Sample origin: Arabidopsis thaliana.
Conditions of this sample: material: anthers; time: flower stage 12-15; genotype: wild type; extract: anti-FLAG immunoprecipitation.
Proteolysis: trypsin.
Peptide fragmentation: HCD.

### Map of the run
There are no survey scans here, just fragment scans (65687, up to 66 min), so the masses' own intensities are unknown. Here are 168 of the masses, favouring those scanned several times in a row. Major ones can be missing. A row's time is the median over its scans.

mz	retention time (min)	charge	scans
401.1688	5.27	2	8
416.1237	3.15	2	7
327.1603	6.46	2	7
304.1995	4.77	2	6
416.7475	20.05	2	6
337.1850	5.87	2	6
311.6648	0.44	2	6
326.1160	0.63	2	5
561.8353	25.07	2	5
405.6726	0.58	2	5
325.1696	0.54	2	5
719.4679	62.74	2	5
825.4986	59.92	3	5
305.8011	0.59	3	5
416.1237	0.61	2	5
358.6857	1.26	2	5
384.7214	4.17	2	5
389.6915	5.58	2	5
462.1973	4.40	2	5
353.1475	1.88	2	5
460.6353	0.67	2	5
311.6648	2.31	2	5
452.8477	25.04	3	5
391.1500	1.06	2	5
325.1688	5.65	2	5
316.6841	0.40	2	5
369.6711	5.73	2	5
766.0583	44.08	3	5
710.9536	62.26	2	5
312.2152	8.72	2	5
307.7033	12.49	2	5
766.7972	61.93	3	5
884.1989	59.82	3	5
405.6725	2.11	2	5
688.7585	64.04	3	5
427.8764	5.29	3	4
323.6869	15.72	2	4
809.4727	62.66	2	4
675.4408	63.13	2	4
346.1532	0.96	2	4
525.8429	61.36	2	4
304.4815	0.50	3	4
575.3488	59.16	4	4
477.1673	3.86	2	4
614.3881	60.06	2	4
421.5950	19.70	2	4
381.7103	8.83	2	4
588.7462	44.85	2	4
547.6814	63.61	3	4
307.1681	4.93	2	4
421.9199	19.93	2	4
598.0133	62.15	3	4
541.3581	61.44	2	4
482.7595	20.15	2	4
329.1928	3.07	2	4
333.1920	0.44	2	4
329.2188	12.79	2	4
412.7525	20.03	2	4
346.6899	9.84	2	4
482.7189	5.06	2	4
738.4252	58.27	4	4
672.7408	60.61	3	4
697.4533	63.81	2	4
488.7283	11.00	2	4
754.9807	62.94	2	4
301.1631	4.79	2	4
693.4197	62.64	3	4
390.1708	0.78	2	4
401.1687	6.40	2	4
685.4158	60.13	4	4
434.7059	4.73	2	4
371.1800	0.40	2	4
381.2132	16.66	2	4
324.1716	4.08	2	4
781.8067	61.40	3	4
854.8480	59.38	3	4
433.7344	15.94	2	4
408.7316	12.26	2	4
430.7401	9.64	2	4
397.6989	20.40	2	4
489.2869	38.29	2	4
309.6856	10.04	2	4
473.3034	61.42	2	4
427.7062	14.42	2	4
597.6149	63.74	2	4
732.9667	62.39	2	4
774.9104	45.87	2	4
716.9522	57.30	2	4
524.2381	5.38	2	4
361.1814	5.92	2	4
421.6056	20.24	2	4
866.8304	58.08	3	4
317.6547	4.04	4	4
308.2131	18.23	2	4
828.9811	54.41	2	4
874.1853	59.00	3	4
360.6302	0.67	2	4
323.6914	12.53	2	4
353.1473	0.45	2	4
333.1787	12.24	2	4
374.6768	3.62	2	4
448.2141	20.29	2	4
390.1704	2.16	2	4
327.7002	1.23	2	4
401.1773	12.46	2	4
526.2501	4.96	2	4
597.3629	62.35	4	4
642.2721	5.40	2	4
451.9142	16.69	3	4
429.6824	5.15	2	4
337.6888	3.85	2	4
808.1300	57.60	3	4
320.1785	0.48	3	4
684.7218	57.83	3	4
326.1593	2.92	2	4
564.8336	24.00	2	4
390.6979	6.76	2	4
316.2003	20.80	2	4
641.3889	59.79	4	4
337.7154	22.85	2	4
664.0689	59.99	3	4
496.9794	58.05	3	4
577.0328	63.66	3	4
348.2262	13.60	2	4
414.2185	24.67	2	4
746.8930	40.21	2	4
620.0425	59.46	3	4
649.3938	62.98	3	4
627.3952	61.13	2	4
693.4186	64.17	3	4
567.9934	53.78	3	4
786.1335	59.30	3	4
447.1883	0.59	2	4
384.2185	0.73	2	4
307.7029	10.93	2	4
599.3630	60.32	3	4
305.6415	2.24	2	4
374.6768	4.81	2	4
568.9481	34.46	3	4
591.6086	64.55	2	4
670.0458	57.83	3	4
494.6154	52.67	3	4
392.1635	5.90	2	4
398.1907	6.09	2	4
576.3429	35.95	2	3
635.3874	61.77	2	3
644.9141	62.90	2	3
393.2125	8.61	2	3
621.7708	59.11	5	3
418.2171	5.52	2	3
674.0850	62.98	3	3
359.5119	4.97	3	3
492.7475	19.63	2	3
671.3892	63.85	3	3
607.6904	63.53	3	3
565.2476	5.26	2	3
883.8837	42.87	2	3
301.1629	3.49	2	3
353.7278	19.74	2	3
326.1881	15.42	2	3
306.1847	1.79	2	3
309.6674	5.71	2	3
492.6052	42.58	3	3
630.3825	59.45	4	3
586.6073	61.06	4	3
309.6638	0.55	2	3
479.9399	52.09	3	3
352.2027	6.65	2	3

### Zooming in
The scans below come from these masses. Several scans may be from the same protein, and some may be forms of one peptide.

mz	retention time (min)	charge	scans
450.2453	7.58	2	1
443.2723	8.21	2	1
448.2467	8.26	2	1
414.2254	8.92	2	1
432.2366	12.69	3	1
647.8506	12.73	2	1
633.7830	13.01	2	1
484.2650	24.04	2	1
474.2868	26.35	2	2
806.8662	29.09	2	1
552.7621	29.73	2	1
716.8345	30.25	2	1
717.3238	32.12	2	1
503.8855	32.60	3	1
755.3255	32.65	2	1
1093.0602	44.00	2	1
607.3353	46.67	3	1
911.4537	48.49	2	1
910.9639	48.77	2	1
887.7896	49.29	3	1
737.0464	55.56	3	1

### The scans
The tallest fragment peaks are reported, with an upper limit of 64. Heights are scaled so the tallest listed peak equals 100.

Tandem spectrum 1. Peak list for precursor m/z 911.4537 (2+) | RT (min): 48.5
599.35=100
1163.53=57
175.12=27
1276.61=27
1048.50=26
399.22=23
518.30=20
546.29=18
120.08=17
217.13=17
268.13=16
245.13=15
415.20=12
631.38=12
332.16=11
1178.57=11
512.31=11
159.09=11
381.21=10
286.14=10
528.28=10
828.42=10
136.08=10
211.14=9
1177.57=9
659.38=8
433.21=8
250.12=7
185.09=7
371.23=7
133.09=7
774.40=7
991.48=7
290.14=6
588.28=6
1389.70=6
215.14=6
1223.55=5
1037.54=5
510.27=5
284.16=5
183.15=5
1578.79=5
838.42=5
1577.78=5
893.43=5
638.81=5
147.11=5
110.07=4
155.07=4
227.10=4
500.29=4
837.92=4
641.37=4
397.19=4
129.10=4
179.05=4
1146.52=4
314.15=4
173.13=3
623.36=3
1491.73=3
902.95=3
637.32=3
Ion assignments: {"y1": 175.12, "y2": 290.14, "y5": 599.35, "y8": 828.42, "y9": 991.48, "y10": 1048.50, "y11": 1163.53, "y12": 1276.61, "y12^2+": 638.81, "y13": 1389.70, "y15": 1577.78, "y16^2+": 837.92, "b2": 245.13, "b3": 332.16, "b4": 433.21, "b5": 546.29, "b7": 774.40, "b12": 1223.55, "b3-H2O": 314.15, "b4-H2O": 415.20, "b5-H2O": 528.28, "b6-H2O": 641.37, "a2": 217.13, "a5": 518.30, "internal PL-CO": 183.15, "internal PS": 185.09, "internal PL": 211.14, "internal TL": 215.14, "internal PST-H2O": 268.13, "internal PST": 286.14, "internal PSTL": 399.22, "internal PSTLI": 512.31, "Imm-F": 120.08, "Imm-Y": 136.08, "y16^2+ isotope": 838.42, "y15 isotope": 1578.79}
Shortlist:
#1 FPSTLIN(+0.98)GYGGDPLVDR	99%
Source protein: Probable carboxylesterase 8 (CXE8, O64640)

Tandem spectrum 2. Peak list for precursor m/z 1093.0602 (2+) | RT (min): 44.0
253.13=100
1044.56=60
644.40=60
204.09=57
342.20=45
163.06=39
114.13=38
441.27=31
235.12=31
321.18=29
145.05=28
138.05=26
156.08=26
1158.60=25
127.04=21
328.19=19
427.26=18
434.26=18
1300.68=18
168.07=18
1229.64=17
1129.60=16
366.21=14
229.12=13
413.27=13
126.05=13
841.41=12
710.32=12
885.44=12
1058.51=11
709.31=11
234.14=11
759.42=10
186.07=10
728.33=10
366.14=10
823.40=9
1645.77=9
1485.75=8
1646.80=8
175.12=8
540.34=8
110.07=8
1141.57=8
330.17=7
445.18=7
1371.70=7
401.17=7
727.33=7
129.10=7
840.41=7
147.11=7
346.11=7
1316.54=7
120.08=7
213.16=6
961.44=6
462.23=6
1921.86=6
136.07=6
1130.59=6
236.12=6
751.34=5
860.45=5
Ion assignments: {"y1": 147.11, "y2": 234.14, "y3": 321.18, "y4": 434.26, "y6": 644.40, "y7": 759.42, "y10": 1044.56, "y11": 1158.60, "y12": 1229.64, "y13": 1300.68, "y14": 1371.70, "y15": 1485.75, "y16": 1645.77, "y16^2+": 823.40, "b2": 229.12, "b3": 342.20, "b4": 441.27, "b8": 885.44, "b11": 1141.57, "y1-H2O": 129.10, "a4": 413.27, "internal DIV": 328.19, "internal PSTD": 401.17, "internal DIVV": 427.26, "internal VC(+57.02)NA": 445.18}
Shortlist:
#1 IDIVVC(+57.02)NAAANPSTDPILSSK	99%
Source protein: Short-chain dehydrogenase/reductase SDRA (SDRA, Q9S9W2)

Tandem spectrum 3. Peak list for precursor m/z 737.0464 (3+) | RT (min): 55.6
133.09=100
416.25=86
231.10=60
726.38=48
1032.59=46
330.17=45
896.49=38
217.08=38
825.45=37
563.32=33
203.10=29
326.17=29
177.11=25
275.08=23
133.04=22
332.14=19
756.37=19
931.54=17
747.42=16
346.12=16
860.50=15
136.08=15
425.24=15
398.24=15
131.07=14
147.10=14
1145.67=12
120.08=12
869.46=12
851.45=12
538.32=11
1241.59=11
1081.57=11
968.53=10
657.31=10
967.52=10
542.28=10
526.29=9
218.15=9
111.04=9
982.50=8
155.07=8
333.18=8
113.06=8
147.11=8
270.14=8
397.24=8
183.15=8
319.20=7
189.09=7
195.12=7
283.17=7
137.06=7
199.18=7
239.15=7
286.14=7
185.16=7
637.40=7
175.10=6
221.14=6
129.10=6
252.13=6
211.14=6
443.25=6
Ion assignments: {"y1": 147.11, "y2": 218.15, "y3": 319.20, "y4": 416.25, "y5": 563.32, "y6": 726.38, "y7": 825.45, "y8": 896.49, "y9": 967.52, "y10": 1081.57, "y11": 1241.59, "b2": 231.10, "b3": 332.14, "b5": 542.28, "b6": 657.31, "b7": 756.37, "b8": 869.46, "b9": 968.53, "y1-H2O": 129.10, "y4-H2O": 398.24, "b8-H2O": 851.45, "a2": 203.10, "internal PL-CO": 183.15, "internal PL": 211.14, "internal PTA-H2O": 252.13, "internal PTA": 270.14, "internal C(+57.02)N": 275.08, "internal PLD": 326.17, "internal C(+57.02)NA": 346.12, "internal PLDV": 425.24, "internal PLDVL": 538.32, "Imm-F": 120.08, "Imm-C(cam)": 133.04, "Imm-Y": 136.08}
Shortlist:
#1 TETPLDVLVC(+57.02)NAAVYFPTAK	99%
Source protein: Protochlorophyllide reductase B, chloroplastic (PORB, P21218)
Probably co-isolated: SELITALSTLLGEK (2+, m/z 737.92): b2 217.08, b3 330.17, b4 443.25, y7 747.42, y8 860.50, y9 931.54, y10 1032.59, y11 1145.67

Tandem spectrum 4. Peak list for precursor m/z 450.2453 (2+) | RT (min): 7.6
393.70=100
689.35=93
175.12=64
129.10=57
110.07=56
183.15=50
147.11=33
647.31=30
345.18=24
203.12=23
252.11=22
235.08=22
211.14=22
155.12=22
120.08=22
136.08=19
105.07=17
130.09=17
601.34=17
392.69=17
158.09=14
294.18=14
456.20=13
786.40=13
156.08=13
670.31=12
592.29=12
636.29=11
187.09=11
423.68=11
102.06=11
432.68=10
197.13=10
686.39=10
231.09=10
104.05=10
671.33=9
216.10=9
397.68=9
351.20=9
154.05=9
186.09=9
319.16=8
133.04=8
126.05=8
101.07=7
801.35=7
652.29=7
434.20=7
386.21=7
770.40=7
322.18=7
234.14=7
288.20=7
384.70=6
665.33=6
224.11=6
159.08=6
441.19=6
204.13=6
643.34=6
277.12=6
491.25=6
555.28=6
Ion assignments: {"y1": 147.11, "y2": 234.14, "y4": 491.25, "y5": 592.29, "y6": 689.35, "y6^2+": 345.18, "y7": 786.40, "y7^2+": 393.70, "b2": 211.14, "y1-H2O": 129.10, "y1-NH3": 130.09, "y6-H2O": 671.33, "y7-H2O^2+": 384.70, "a2": 183.15, "Imm-Q": 101.07, "Imm-E": 102.06}
Shortlist:
#1 LPPTEQSK	99%
Source protein: Probable carboxylesterase 8 (CXE8, O64640)

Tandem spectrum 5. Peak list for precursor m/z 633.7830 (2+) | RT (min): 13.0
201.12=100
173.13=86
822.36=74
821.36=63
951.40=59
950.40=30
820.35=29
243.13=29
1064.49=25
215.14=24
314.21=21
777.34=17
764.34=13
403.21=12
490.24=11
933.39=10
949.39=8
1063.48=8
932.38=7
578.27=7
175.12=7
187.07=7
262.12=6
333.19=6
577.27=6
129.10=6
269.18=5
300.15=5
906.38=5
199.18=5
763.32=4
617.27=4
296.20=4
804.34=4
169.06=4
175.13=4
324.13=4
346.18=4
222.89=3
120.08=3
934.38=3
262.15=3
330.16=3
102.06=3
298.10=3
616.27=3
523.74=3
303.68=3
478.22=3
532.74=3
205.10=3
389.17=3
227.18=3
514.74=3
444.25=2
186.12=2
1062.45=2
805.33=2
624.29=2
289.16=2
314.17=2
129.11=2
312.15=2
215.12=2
Ion assignments: {"y1": 175.12, "y2": 262.15, "y4": 478.22, "y7": 777.34, "y7^2+": 389.17, "y8": 906.38, "y10": 1062.45, "b2": 205.10, "b3": 262.12, "Imm-E": 102.06, "Imm-F": 120.08, "Imm-R": 129.11}
Shortlist:
#1 FGGVEPSDSESR	75%
Source protein: Probable carboxylesterase 8 (CXE8, O64640), if the peptide is right

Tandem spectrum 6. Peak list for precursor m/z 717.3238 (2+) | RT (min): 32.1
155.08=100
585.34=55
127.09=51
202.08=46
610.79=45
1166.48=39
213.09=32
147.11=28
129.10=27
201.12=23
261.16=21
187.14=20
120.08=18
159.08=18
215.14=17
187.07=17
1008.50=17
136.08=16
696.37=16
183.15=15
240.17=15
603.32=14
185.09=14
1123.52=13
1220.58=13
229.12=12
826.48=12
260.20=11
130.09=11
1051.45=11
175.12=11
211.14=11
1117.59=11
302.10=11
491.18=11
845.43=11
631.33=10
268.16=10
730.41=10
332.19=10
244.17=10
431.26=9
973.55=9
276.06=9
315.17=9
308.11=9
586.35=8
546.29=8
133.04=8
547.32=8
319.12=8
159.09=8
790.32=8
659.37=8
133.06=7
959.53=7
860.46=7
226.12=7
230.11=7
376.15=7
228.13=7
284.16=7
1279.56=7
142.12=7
Ion assignments: {"y1": 147.11, "y2": 260.20, "y4": 547.32, "y9": 1051.45, "y10": 1166.48, "y11": 1279.56, "b2": 155.08, "b3": 268.16, "y1-H2O": 129.10, "y1-NH3": 130.09, "a2": 127.09, "a3": 240.17, "Imm-C(cam)": 133.04, "Imm-W": 159.09}
Shortlist:
#1 GPIN(+0.98)GGDC(+57.02)DTWLK	99%
Source protein: Probable carboxylesterase 8 (CXE8, O64640)

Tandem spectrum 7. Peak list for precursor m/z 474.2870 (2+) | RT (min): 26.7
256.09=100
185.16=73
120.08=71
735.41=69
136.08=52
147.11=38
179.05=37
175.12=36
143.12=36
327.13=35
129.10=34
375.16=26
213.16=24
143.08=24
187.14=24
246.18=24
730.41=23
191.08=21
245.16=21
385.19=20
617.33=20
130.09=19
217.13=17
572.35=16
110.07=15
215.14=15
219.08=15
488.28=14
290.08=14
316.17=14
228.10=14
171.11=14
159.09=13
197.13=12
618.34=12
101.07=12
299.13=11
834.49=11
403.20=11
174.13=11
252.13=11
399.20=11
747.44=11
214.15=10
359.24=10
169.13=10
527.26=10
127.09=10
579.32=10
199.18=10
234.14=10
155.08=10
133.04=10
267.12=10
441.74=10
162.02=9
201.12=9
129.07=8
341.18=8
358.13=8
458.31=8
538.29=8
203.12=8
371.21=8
Ion assignments: {"y1": 175.12, "y3": 359.24, "y4": 458.31, "y5": 572.35, "y6": 735.41, "y7": 834.49, "b2": 213.16, "a2": 185.16, "Imm-Y": 136.08}
Shortlist:
#1 IVYNVALR	99%
Source protein: Probable carboxylesterase 8 (CXE8, O64640)

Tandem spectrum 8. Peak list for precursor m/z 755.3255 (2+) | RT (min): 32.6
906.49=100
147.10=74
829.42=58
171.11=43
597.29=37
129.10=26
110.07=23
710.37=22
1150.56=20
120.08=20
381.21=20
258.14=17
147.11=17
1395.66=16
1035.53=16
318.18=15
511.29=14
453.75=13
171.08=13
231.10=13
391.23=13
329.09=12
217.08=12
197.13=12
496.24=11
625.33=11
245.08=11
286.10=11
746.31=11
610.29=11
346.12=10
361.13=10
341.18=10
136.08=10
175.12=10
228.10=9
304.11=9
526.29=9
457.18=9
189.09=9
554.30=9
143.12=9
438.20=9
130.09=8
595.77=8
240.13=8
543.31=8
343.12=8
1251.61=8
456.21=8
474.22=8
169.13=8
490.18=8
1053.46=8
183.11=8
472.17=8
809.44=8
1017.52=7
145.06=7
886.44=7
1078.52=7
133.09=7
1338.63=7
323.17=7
Ion assignments: {"y1": 147.11, "y3": 318.18, "y9": 1053.46, "y10^2+": 595.77, "b4": 457.18, "y1-H2O": 129.10, "y1-NH3": 130.09, "a2": 145.06, "parent-H2O^2+": 746.31, "Imm-H": 110.07, "Imm-F": 120.08}
Shortlist:
#1 DGFHAC(+57.02)ELFDGNK	90%
Source protein: Probable carboxylesterase 8 (CXE8, O64640)
Probably co-isolated: IGSTDEPVITDSFK (2+, m/z 754.88): b2 171.11, b3 258.14, y3 381.21, b5 474.22, y4 496.24, y5 597.29, y6 710.37, y7 809.44, y8 906.49, y9 1035.53, y10 1150.56, y11 1251.61, y12 1338.63, y13 1395.66

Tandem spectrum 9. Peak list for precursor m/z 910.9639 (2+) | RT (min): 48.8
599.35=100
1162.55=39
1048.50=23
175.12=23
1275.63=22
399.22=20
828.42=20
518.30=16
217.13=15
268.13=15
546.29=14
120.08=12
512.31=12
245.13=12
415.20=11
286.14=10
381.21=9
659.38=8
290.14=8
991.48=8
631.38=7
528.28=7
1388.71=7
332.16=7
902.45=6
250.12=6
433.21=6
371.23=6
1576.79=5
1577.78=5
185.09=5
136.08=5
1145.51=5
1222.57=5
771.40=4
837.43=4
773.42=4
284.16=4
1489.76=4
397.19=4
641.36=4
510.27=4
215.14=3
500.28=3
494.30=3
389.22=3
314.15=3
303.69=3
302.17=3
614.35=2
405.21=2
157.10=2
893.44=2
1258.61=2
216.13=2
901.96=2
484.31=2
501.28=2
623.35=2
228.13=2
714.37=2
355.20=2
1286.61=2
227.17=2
Relative to scan 1, the neutral mass is about 0.98 Da lighter. Recurring here: that scan's b4, b5, y1, y2, y5, y8, y9 and y10. Moved by the same mass: scan 1's b7 to 773.42, b12 to 1222.57, y11 to 1162.55, y12 to 1275.63, y13 to 1388.71.
Ion assignments: {"y1": 175.12, "y2": 290.14, "y5": 599.35, "y6": 714.37, "y7": 771.40, "y8": 828.42, "y9": 991.48, "y10": 1048.50, "y11": 1162.55, "y12": 1275.63, "y13": 1388.71, "y14": 1489.76, "y15": 1576.79, "y16^2+": 837.43, "b2": 245.13, "b3": 332.16, "b4": 433.21, "b5": 546.29, "b6": 659.38, "b7": 773.42, "b12": 1222.57, "y11-NH3": 1145.51, "y12-NH3": 1258.61, "b3-H2O": 314.15, "b4-H2O": 415.20, "b5-H2O": 528.28, "b6-H2O": 641.36, "a2": 217.13, "a4": 405.21, "a5": 518.30, "a6": 631.38, "parent-H2O^2+": 901.96, "parent-NH3^2+": 902.45, "internal PS-CO": 157.10, "internal PS": 185.09, "internal TL": 215.14, "internal LI": 227.17, "internal IN": 228.13, "internal PST-H2O": 268.13, "internal STL-H2O": 284.16, "internal PST": 286.14, "internal STL": 302.17, "internal PSTL": 399.22, "internal PSTLI": 512.31, "Imm-F": 120.08, "Imm-Y": 136.08}
Shortlist:
#1 FPSTLINGYGGDPLVDR	99%
Source protein: Probable carboxylesterase 8 (CXE8, O64640)

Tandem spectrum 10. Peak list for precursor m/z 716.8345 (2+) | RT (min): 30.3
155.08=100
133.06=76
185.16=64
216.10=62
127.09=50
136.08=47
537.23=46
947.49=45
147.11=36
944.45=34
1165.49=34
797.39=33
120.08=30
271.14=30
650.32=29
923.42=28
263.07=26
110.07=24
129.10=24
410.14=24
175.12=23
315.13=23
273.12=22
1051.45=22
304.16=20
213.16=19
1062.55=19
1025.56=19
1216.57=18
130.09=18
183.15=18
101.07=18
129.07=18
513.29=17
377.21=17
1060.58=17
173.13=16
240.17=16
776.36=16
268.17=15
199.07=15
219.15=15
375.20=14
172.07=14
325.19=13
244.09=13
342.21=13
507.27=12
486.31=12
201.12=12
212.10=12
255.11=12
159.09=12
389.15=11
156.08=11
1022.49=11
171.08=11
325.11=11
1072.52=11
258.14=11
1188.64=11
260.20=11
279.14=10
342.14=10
Relative to scan 6, this peptide measures about 0.98 Da lighter. Recurring here: scan 6's b2, b3, y1, y2 and y9. Moved by the same mass: that scan's y10 to 1165.49.
Ion assignments: {"y1": 147.11, "y2": 260.20, "y9": 1051.45, "y10": 1165.49, "b2": 155.08, "b3": 268.17, "y1-H2O": 129.10, "y1-NH3": 130.09, "a2": 127.09, "a3": 240.17, "internal PIN": 325.19, "Imm-W": 159.09}
Shortlist:
#1 GPINGGDC(+57.02)DTWLK	90%
Source protein: Probable carboxylesterase 8 (CXE8, O64640)

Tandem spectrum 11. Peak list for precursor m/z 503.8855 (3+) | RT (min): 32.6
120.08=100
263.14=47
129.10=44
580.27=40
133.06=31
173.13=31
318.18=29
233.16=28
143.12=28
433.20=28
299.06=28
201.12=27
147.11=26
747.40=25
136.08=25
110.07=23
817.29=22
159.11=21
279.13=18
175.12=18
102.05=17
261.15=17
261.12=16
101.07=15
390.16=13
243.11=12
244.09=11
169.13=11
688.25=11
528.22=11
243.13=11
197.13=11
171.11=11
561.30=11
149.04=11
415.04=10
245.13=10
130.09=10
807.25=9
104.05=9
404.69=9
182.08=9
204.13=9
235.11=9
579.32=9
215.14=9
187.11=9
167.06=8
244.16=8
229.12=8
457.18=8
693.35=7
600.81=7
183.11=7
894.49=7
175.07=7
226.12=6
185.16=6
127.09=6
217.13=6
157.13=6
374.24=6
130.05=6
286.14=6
Same neutral mass as scan 8, in a different charge state and at about the same time. Recurring here: that scan's b4, y1 and y3.
Ion assignments: {"y1": 147.11, "y2": 261.15, "y3": 318.18, "y4": 433.20, "y5": 580.27, "y6": 693.35, "b4": 457.18, "b5": 528.22, "b6": 688.25, "b7": 817.29, "y1-H2O": 129.10, "y1-NH3": 130.09, "Imm-E": 102.05, "Imm-H": 110.07, "Imm-F": 120.08}
Shortlist:
#1 DGFHAC(+57.02)ELFDGNK	99%
Source protein: Probable carboxylesterase 8 (CXE8, O64640)

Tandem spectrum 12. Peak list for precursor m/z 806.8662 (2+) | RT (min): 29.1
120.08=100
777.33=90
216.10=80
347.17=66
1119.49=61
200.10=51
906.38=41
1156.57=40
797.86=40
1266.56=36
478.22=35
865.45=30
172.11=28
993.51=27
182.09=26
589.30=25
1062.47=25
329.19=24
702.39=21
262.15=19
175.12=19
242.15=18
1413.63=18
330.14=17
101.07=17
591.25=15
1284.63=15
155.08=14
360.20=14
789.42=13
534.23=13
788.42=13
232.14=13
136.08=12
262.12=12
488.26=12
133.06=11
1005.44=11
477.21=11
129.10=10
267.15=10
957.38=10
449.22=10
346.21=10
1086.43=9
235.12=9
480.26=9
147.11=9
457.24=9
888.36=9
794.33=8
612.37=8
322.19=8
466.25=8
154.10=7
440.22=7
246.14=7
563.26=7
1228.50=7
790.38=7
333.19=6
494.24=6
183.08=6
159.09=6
Ion assignments: {"y1": 175.12, "y2": 262.15, "y4": 478.22, "y7": 777.33, "y8": 906.38, "y9": 1005.44, "y10": 1062.47, "y11": 1119.49, "y12": 1266.56, "y13": 1413.63, "b2": 200.10, "b3": 347.17, "b4": 494.24, "y8-H2O": 888.36, "b2-H2O": 182.09, "b2-NH3": 183.08, "b3-NH3": 330.14, "b4-NH3": 477.21, "b5-NH3": 534.23, "b6-NH3": 591.25, "a1": 101.07, "a2": 172.11, "a4": 466.25, "parent-H2O^2+": 797.86, "internal FGG": 262.12, "Imm-F": 120.08}
Shortlist:
#1 QAFFGGVEPSDSESR	99%
Source protein: Probable carboxylesterase 8 (CXE8, O64640)

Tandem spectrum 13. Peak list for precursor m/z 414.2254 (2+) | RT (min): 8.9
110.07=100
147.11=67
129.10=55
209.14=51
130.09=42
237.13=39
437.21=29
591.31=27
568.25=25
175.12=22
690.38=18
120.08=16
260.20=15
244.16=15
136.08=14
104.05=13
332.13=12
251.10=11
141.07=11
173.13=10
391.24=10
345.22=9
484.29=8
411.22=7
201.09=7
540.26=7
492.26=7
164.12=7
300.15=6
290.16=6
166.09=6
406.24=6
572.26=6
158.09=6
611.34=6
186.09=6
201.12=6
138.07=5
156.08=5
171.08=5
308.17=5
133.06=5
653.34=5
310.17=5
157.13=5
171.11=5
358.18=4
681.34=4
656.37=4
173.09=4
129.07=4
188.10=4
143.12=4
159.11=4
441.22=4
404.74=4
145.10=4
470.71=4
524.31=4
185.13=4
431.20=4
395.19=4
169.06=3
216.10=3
Ion assignments: {"y1": 147.11, "y2": 260.20, "y3": 391.24, "y5": 591.31, "y6": 690.38, "b2": 237.13, "b3": 308.17, "b4": 437.21, "b5": 568.25, "b6": 681.34, "y1-H2O": 129.10, "y1-NH3": 130.09, "b3-H2O": 290.16, "a2": 209.14, "a5": 540.26, "a6": 653.34, "internal VA-CO": 143.12, "internal VA": 171.11, "internal AE-CO": 173.09, "internal AE": 201.09, "internal VAE": 300.15, "internal AEM": 332.13, "internal VAEM": 431.20, "Imm-M": 104.05, "Imm-H": 110.07}
Shortlist:
#1 HVAEMLK	99%
Source protein: Probable carboxylesterase 8 (CXE8, O64640)

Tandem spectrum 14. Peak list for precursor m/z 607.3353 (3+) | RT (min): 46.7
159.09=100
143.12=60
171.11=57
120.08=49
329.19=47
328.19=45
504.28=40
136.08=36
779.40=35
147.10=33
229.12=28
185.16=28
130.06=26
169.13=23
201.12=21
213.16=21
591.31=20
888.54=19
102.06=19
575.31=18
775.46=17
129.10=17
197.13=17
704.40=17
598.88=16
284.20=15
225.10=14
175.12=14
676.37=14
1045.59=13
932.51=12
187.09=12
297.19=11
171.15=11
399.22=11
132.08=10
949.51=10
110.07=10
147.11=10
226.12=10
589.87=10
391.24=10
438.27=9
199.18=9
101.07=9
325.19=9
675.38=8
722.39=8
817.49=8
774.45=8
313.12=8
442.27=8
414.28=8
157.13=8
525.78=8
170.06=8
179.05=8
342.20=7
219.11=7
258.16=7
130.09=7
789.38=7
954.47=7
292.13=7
Ion assignments: {"y1": 175.12, "y5": 575.31, "y7": 779.40, "y9": 949.51, "b2": 171.11, "b3": 284.20, "a2": 143.12, "Imm-Q": 101.07, "Imm-E": 102.06, "Imm-F": 120.08}
Shortlist:
#1 VAIVTASTQGIGFGITER	90%
Source protein: Short-chain dehydrogenase/reductase SDRA (SDRA, Q9S9W2)
Probably co-isolated: AGPVLVAVNPFK (2+, m/z 606.36): y1 147.11, b3 226.12, b4 325.19, b5 438.27, y6 675.38, y7 774.45

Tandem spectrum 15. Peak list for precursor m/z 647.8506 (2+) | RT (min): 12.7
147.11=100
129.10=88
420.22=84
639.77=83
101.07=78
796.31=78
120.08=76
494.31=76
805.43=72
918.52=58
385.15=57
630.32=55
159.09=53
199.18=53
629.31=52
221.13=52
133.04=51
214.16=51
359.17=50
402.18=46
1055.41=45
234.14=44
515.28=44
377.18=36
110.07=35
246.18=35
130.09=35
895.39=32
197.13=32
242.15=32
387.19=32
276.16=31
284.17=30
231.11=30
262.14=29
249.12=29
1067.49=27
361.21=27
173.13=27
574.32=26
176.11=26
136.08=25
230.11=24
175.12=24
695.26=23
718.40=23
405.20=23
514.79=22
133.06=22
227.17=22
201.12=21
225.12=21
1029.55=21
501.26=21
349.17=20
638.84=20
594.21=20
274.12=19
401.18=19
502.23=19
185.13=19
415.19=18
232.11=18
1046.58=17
Ion assignments: {"y1": 147.11, "y2": 284.17, "y4": 494.31, "y6": 718.40, "y7": 805.43, "y8": 918.52, "y9": 1046.58, "y10^2+": 574.32, "b2": 249.12, "b3": 377.18, "y1-H2O": 129.10, "y1-NH3": 130.09, "y9-NH3": 1029.55, "y9-H2O^2+": 514.79, "y9-NH3^2+": 515.28, "b2-H2O": 231.11, "b3-H2O": 359.17, "a2": 221.13, "parent-H2O^2+": 638.84, "Imm-Q": 101.07, "Imm-H": 110.07, "Imm-F": 120.08}
Shortlist:
#1 FTQLSSHPLHK	99%
Source protein: Pre-mRNA-processing factor 19 homolog 2 (PRP19B, O22785) (or a close relative)
Probably co-isolated: QLC(+57.02)VTTC(+57.02)GDDK (2+, m/z 648.78): b2 242.15, y2 262.14, b3 402.18, y6 695.26, y7 796.31, y8 895.39, y9 1055.41

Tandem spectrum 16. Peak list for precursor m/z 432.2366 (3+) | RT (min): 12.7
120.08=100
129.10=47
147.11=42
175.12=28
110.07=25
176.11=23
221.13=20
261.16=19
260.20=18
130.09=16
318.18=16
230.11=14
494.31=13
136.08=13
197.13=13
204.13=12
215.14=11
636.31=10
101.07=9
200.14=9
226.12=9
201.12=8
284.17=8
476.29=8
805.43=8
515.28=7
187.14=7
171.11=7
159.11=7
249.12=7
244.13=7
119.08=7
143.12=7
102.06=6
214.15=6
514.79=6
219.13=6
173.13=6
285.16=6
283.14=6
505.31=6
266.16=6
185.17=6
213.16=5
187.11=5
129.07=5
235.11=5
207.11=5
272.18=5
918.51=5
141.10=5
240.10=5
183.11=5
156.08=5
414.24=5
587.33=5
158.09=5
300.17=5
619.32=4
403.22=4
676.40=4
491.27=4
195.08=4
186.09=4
Same neutral mass as scan 15, in a different charge state and at about the same time. Recurring here: scan 15's b2, y1, y2, y4, y7 and y8.
Ion assignments: {"y1": 147.11, "y2": 284.17, "y4": 494.31, "y7": 805.43, "y7^2+": 403.22, "y8": 918.51, "b2": 249.12, "y1-H2O": 129.10, "y1-NH3": 130.09, "y2-H2O": 266.16, "y9-H2O^2+": 514.79, "y9-NH3^2+": 515.28, "a2": 221.13, "Imm-Q": 101.07, "Imm-H": 110.07, "Imm-F": 120.08}
Shortlist:
#1 FTQLSSHPLHK	99%
Source protein: Pre-mRNA-processing factor 19 homolog 2 (PRP19B, O22785) (or a close relative)

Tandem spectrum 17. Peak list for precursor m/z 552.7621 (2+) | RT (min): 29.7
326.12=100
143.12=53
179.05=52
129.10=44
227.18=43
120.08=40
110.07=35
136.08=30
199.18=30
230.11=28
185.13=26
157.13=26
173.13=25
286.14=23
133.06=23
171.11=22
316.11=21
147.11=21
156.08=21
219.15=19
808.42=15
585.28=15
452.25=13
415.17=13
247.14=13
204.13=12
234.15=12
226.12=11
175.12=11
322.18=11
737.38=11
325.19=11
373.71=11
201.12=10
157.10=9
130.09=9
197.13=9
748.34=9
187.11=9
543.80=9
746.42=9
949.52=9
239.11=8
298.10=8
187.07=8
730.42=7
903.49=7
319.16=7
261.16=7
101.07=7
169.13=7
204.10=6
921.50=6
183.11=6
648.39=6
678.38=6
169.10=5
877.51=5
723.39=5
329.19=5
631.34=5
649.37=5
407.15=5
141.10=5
Ion assignments: {"y1": 156.08, "y2": 316.11, "y3": 415.17, "y5": 585.28, "y6": 748.34, "b2": 171.11, "b3": 286.14, "y2-H2O": 298.10, "a2": 143.12, "internal DAYG": 407.15, "Imm-H": 110.07, "Imm-Y": 136.08}
Shortlist:
#1 GIDAYGIVC(+57.02)H	95%
Source protein: Short-chain dehydrogenase/reductase SDRA (SDRA, Q9S9W2)

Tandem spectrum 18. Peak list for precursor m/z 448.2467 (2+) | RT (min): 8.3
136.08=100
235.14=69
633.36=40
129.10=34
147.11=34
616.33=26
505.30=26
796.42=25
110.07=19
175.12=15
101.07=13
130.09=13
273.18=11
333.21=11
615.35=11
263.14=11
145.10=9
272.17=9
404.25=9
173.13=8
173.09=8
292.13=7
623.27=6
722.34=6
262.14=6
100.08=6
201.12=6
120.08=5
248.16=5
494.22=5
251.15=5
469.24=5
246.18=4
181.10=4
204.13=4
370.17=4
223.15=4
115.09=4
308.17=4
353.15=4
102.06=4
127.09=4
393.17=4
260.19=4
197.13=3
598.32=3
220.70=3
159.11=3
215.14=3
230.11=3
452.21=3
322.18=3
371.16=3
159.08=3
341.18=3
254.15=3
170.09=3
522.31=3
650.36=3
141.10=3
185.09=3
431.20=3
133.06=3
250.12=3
Ion assignments: {"y1": 147.11, "y2": 246.18, "y3": 333.21, "y4": 404.25, "y5": 505.30, "y6": 633.36, "y7": 796.42, "b2": 263.14, "y1-H2O": 129.10, "y1-NH3": 130.09, "y6-H2O": 615.35, "y6-NH3": 616.33, "y6-H2O^2+": 308.17, "a2": 235.14, "internal TA-CO": 145.10, "internal AS": 159.08, "internal TA": 173.09, "internal QT": 230.11, "internal YQ": 292.13, "internal YQT": 393.17, "Imm-Q": 101.07, "Imm-Y": 136.08}
Shortlist:
#1 VYQTASVK	99%
Source protein: Pre-mRNA-processing factor 19 homolog 2 (PRP19B, O22785)

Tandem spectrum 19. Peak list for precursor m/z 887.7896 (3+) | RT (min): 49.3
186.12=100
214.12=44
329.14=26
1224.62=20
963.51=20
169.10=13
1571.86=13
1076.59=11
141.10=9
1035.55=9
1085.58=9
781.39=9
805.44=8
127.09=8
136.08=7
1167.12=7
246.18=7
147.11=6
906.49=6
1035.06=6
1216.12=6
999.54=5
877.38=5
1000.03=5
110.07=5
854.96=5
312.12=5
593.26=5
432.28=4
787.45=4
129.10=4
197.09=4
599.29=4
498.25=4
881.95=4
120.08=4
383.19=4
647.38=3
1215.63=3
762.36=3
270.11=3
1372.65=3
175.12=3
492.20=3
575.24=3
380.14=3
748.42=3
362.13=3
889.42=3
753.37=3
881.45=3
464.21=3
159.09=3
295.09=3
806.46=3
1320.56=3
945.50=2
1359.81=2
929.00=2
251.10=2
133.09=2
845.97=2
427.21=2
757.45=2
Ion assignments: {"y1": 147.11, "y2": 246.18, "y4": 432.28, "y6": 647.38, "y7": 748.42, "y8": 805.44, "y9": 906.49, "y10": 963.51, "y11": 1076.59, "y16": 1571.86, "y17^2+": 854.96, "y20^2+": 999.54, "y21^2+": 1035.06, "y22^2+": 1085.58, "y23^2+": 1167.12, "y24^2+": 1224.62, "b2": 214.12, "b3": 329.14, "b5": 593.26, "y1-H2O": 129.10, "y10-H2O": 945.50, "y17-H2O^2+": 845.97, "y24-H2O^2+": 1215.63, "y24-NH3^2+": 1216.12, "b2-NH3": 197.09, "b3-NH3": 312.12, "a2": 186.12, "internal PDG": 270.11, "internal DYT-H2O": 362.13, "internal DYT": 380.14, "internal PDGL": 383.19, "internal AAFH": 427.21, "Imm-H": 110.07, "Imm-F": 120.08, "Imm-Y": 136.08, "y21^2+ isotope": 1035.55}
Shortlist:
#1 NVDYTAAAFHPDGLILGTGTSQSVVK	99%
Source protein: Pre-mRNA-processing factor 19 homolog 2 (PRP19B, O22785)

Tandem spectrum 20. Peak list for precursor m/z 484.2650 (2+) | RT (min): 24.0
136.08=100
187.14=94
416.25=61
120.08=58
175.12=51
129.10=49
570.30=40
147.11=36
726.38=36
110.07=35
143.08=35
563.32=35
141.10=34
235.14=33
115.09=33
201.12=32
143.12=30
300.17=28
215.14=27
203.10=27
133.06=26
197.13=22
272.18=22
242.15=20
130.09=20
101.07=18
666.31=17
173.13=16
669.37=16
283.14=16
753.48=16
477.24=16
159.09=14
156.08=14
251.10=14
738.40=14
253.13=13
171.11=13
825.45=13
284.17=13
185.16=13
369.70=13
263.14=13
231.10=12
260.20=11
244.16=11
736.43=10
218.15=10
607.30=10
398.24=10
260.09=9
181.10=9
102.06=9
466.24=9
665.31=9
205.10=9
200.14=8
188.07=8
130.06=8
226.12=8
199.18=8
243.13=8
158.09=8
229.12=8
Compared with scan 3, the neutral mass is about 1241.60 Da lighter. The peaks in common include scan 3's y1, y2, y4, y5, y6 and y7.
Ion assignments: {"y1": 147.11, "y2": 218.15, "y4": 416.25, "y5": 563.32, "y6": 726.38, "y7": 825.45, "b2": 143.08, "b3": 242.15, "y1-H2O": 129.10, "y1-NH3": 130.09, "y2-H2O": 200.14, "y2-NH3": 201.12, "y4-H2O": 398.24, "a2": 115.09, "Imm-F": 120.08, "Imm-Y": 136.08}
Shortlist:
#1 AAVYFPTAK	99%
Source protein: Protochlorophyllide reductase B, chloroplastic (PORB, P21218)

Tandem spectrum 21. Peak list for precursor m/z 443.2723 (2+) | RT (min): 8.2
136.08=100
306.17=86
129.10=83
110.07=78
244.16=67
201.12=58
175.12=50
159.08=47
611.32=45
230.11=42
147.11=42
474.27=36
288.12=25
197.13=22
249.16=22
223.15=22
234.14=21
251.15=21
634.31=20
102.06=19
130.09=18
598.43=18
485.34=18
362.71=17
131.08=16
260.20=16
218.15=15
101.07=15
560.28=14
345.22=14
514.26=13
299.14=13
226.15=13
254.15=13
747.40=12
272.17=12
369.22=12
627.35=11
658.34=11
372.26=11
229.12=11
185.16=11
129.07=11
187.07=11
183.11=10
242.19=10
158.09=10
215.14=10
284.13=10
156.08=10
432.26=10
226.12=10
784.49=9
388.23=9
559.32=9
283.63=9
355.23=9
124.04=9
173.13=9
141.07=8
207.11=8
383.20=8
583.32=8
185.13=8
Ion assignments: {"y1": 147.11, "y2": 244.16, "y3": 372.26, "y4": 485.34, "y5": 598.43, "y7": 784.49, "b2": 159.08, "b3": 288.12, "y1-H2O": 129.10, "y1-NH3": 130.09, "y2-H2O": 226.15, "y3-NH3": 355.23, "b2-H2O": 141.07, "a2": 131.08, "Imm-E": 102.06}
Shortlist:
#1 TGEIIKPK	99%
Source protein: Pre-mRNA-processing factor 19 homolog 2 (PRP19B, O22785)

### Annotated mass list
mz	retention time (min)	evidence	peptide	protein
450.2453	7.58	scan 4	LPPTEQSK	CXE8
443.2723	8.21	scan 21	TGEIIKPK	PRP19B
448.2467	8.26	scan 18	VYQTASVK	PRP19B
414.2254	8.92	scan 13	HVAEMLK	CXE8
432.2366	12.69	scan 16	FTQLSSHPLHK	PRP19B (or a close relative)
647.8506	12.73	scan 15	FTQLSSHPLHK	PRP19B (or a close relative)
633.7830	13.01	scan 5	FGGVEPSDSESR (uncertain)	CXE8, if the peptide is right
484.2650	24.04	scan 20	AAVYFPTAK	PORB
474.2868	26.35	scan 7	IVYNVALR	CXE8
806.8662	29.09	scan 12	QAFFGGVEPSDSESR	CXE8
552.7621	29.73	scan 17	GIDAYGIVC(+57.02)H	SDRA
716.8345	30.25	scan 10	GPINGGDC(+57.02)DTWLK	CXE8
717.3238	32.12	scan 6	GPIN(+0.98)GGDC(+57.02)DTWLK	CXE8
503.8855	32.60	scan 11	DGFHAC(+57.02)ELFDGNK	CXE8
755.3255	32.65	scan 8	DGFHAC(+57.02)ELFDGNK	CXE8
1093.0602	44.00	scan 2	IDIVVC(+57.02)NAAANPSTDPILSSK	SDRA
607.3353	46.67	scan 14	VAIVTASTQGIGFGITER	SDRA
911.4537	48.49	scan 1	FPSTLIN(+0.98)GYGGDPLVDR	CXE8
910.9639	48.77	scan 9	FPSTLINGYGGDPLVDR	CXE8
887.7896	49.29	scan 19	NVDYTAAAFHPDGLILGTGTSQSVVK	PRP19B
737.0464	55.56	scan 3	TETPLDVLVC(+57.02)NAAVYFPTAK	PORB

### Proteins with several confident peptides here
- Scans 1, 4, 6, 7, 8, 9, 10, 11, 12 and 13: 7 peptides of Probable carboxylesterase 8 (CXE8, O64640). These scans cover residues 33-40, 135-147, 166-173, 191-205, 253-269, 272-278 and 291-303 of its 329 residues. Scan 5 may belong here too.
- Scans 2, 14 and 17: 3 peptides of Short-chain dehydrogenase/reductase SDRA (SDRA, Q9S9W2). These scans cover residues 13-30, 59-68 and 89-109 of its 254 residues.
- Scans 3 and 20: 2 peptides of Protochlorophyllide reductase B, chloroplastic (PORB, P21218). These scans cover residues 163-182 of its 401 residues.
- Scans 15, 16, 18, 19 and 21: 4 peptides of Pre-mRNA-processing factor 19 homolog 2 (PRP19B, O22785). These scans cover residues 55-62, 209-219, 353-378 and 458-465 of its 525 residues. 1 of the peptides could also come from a close relative.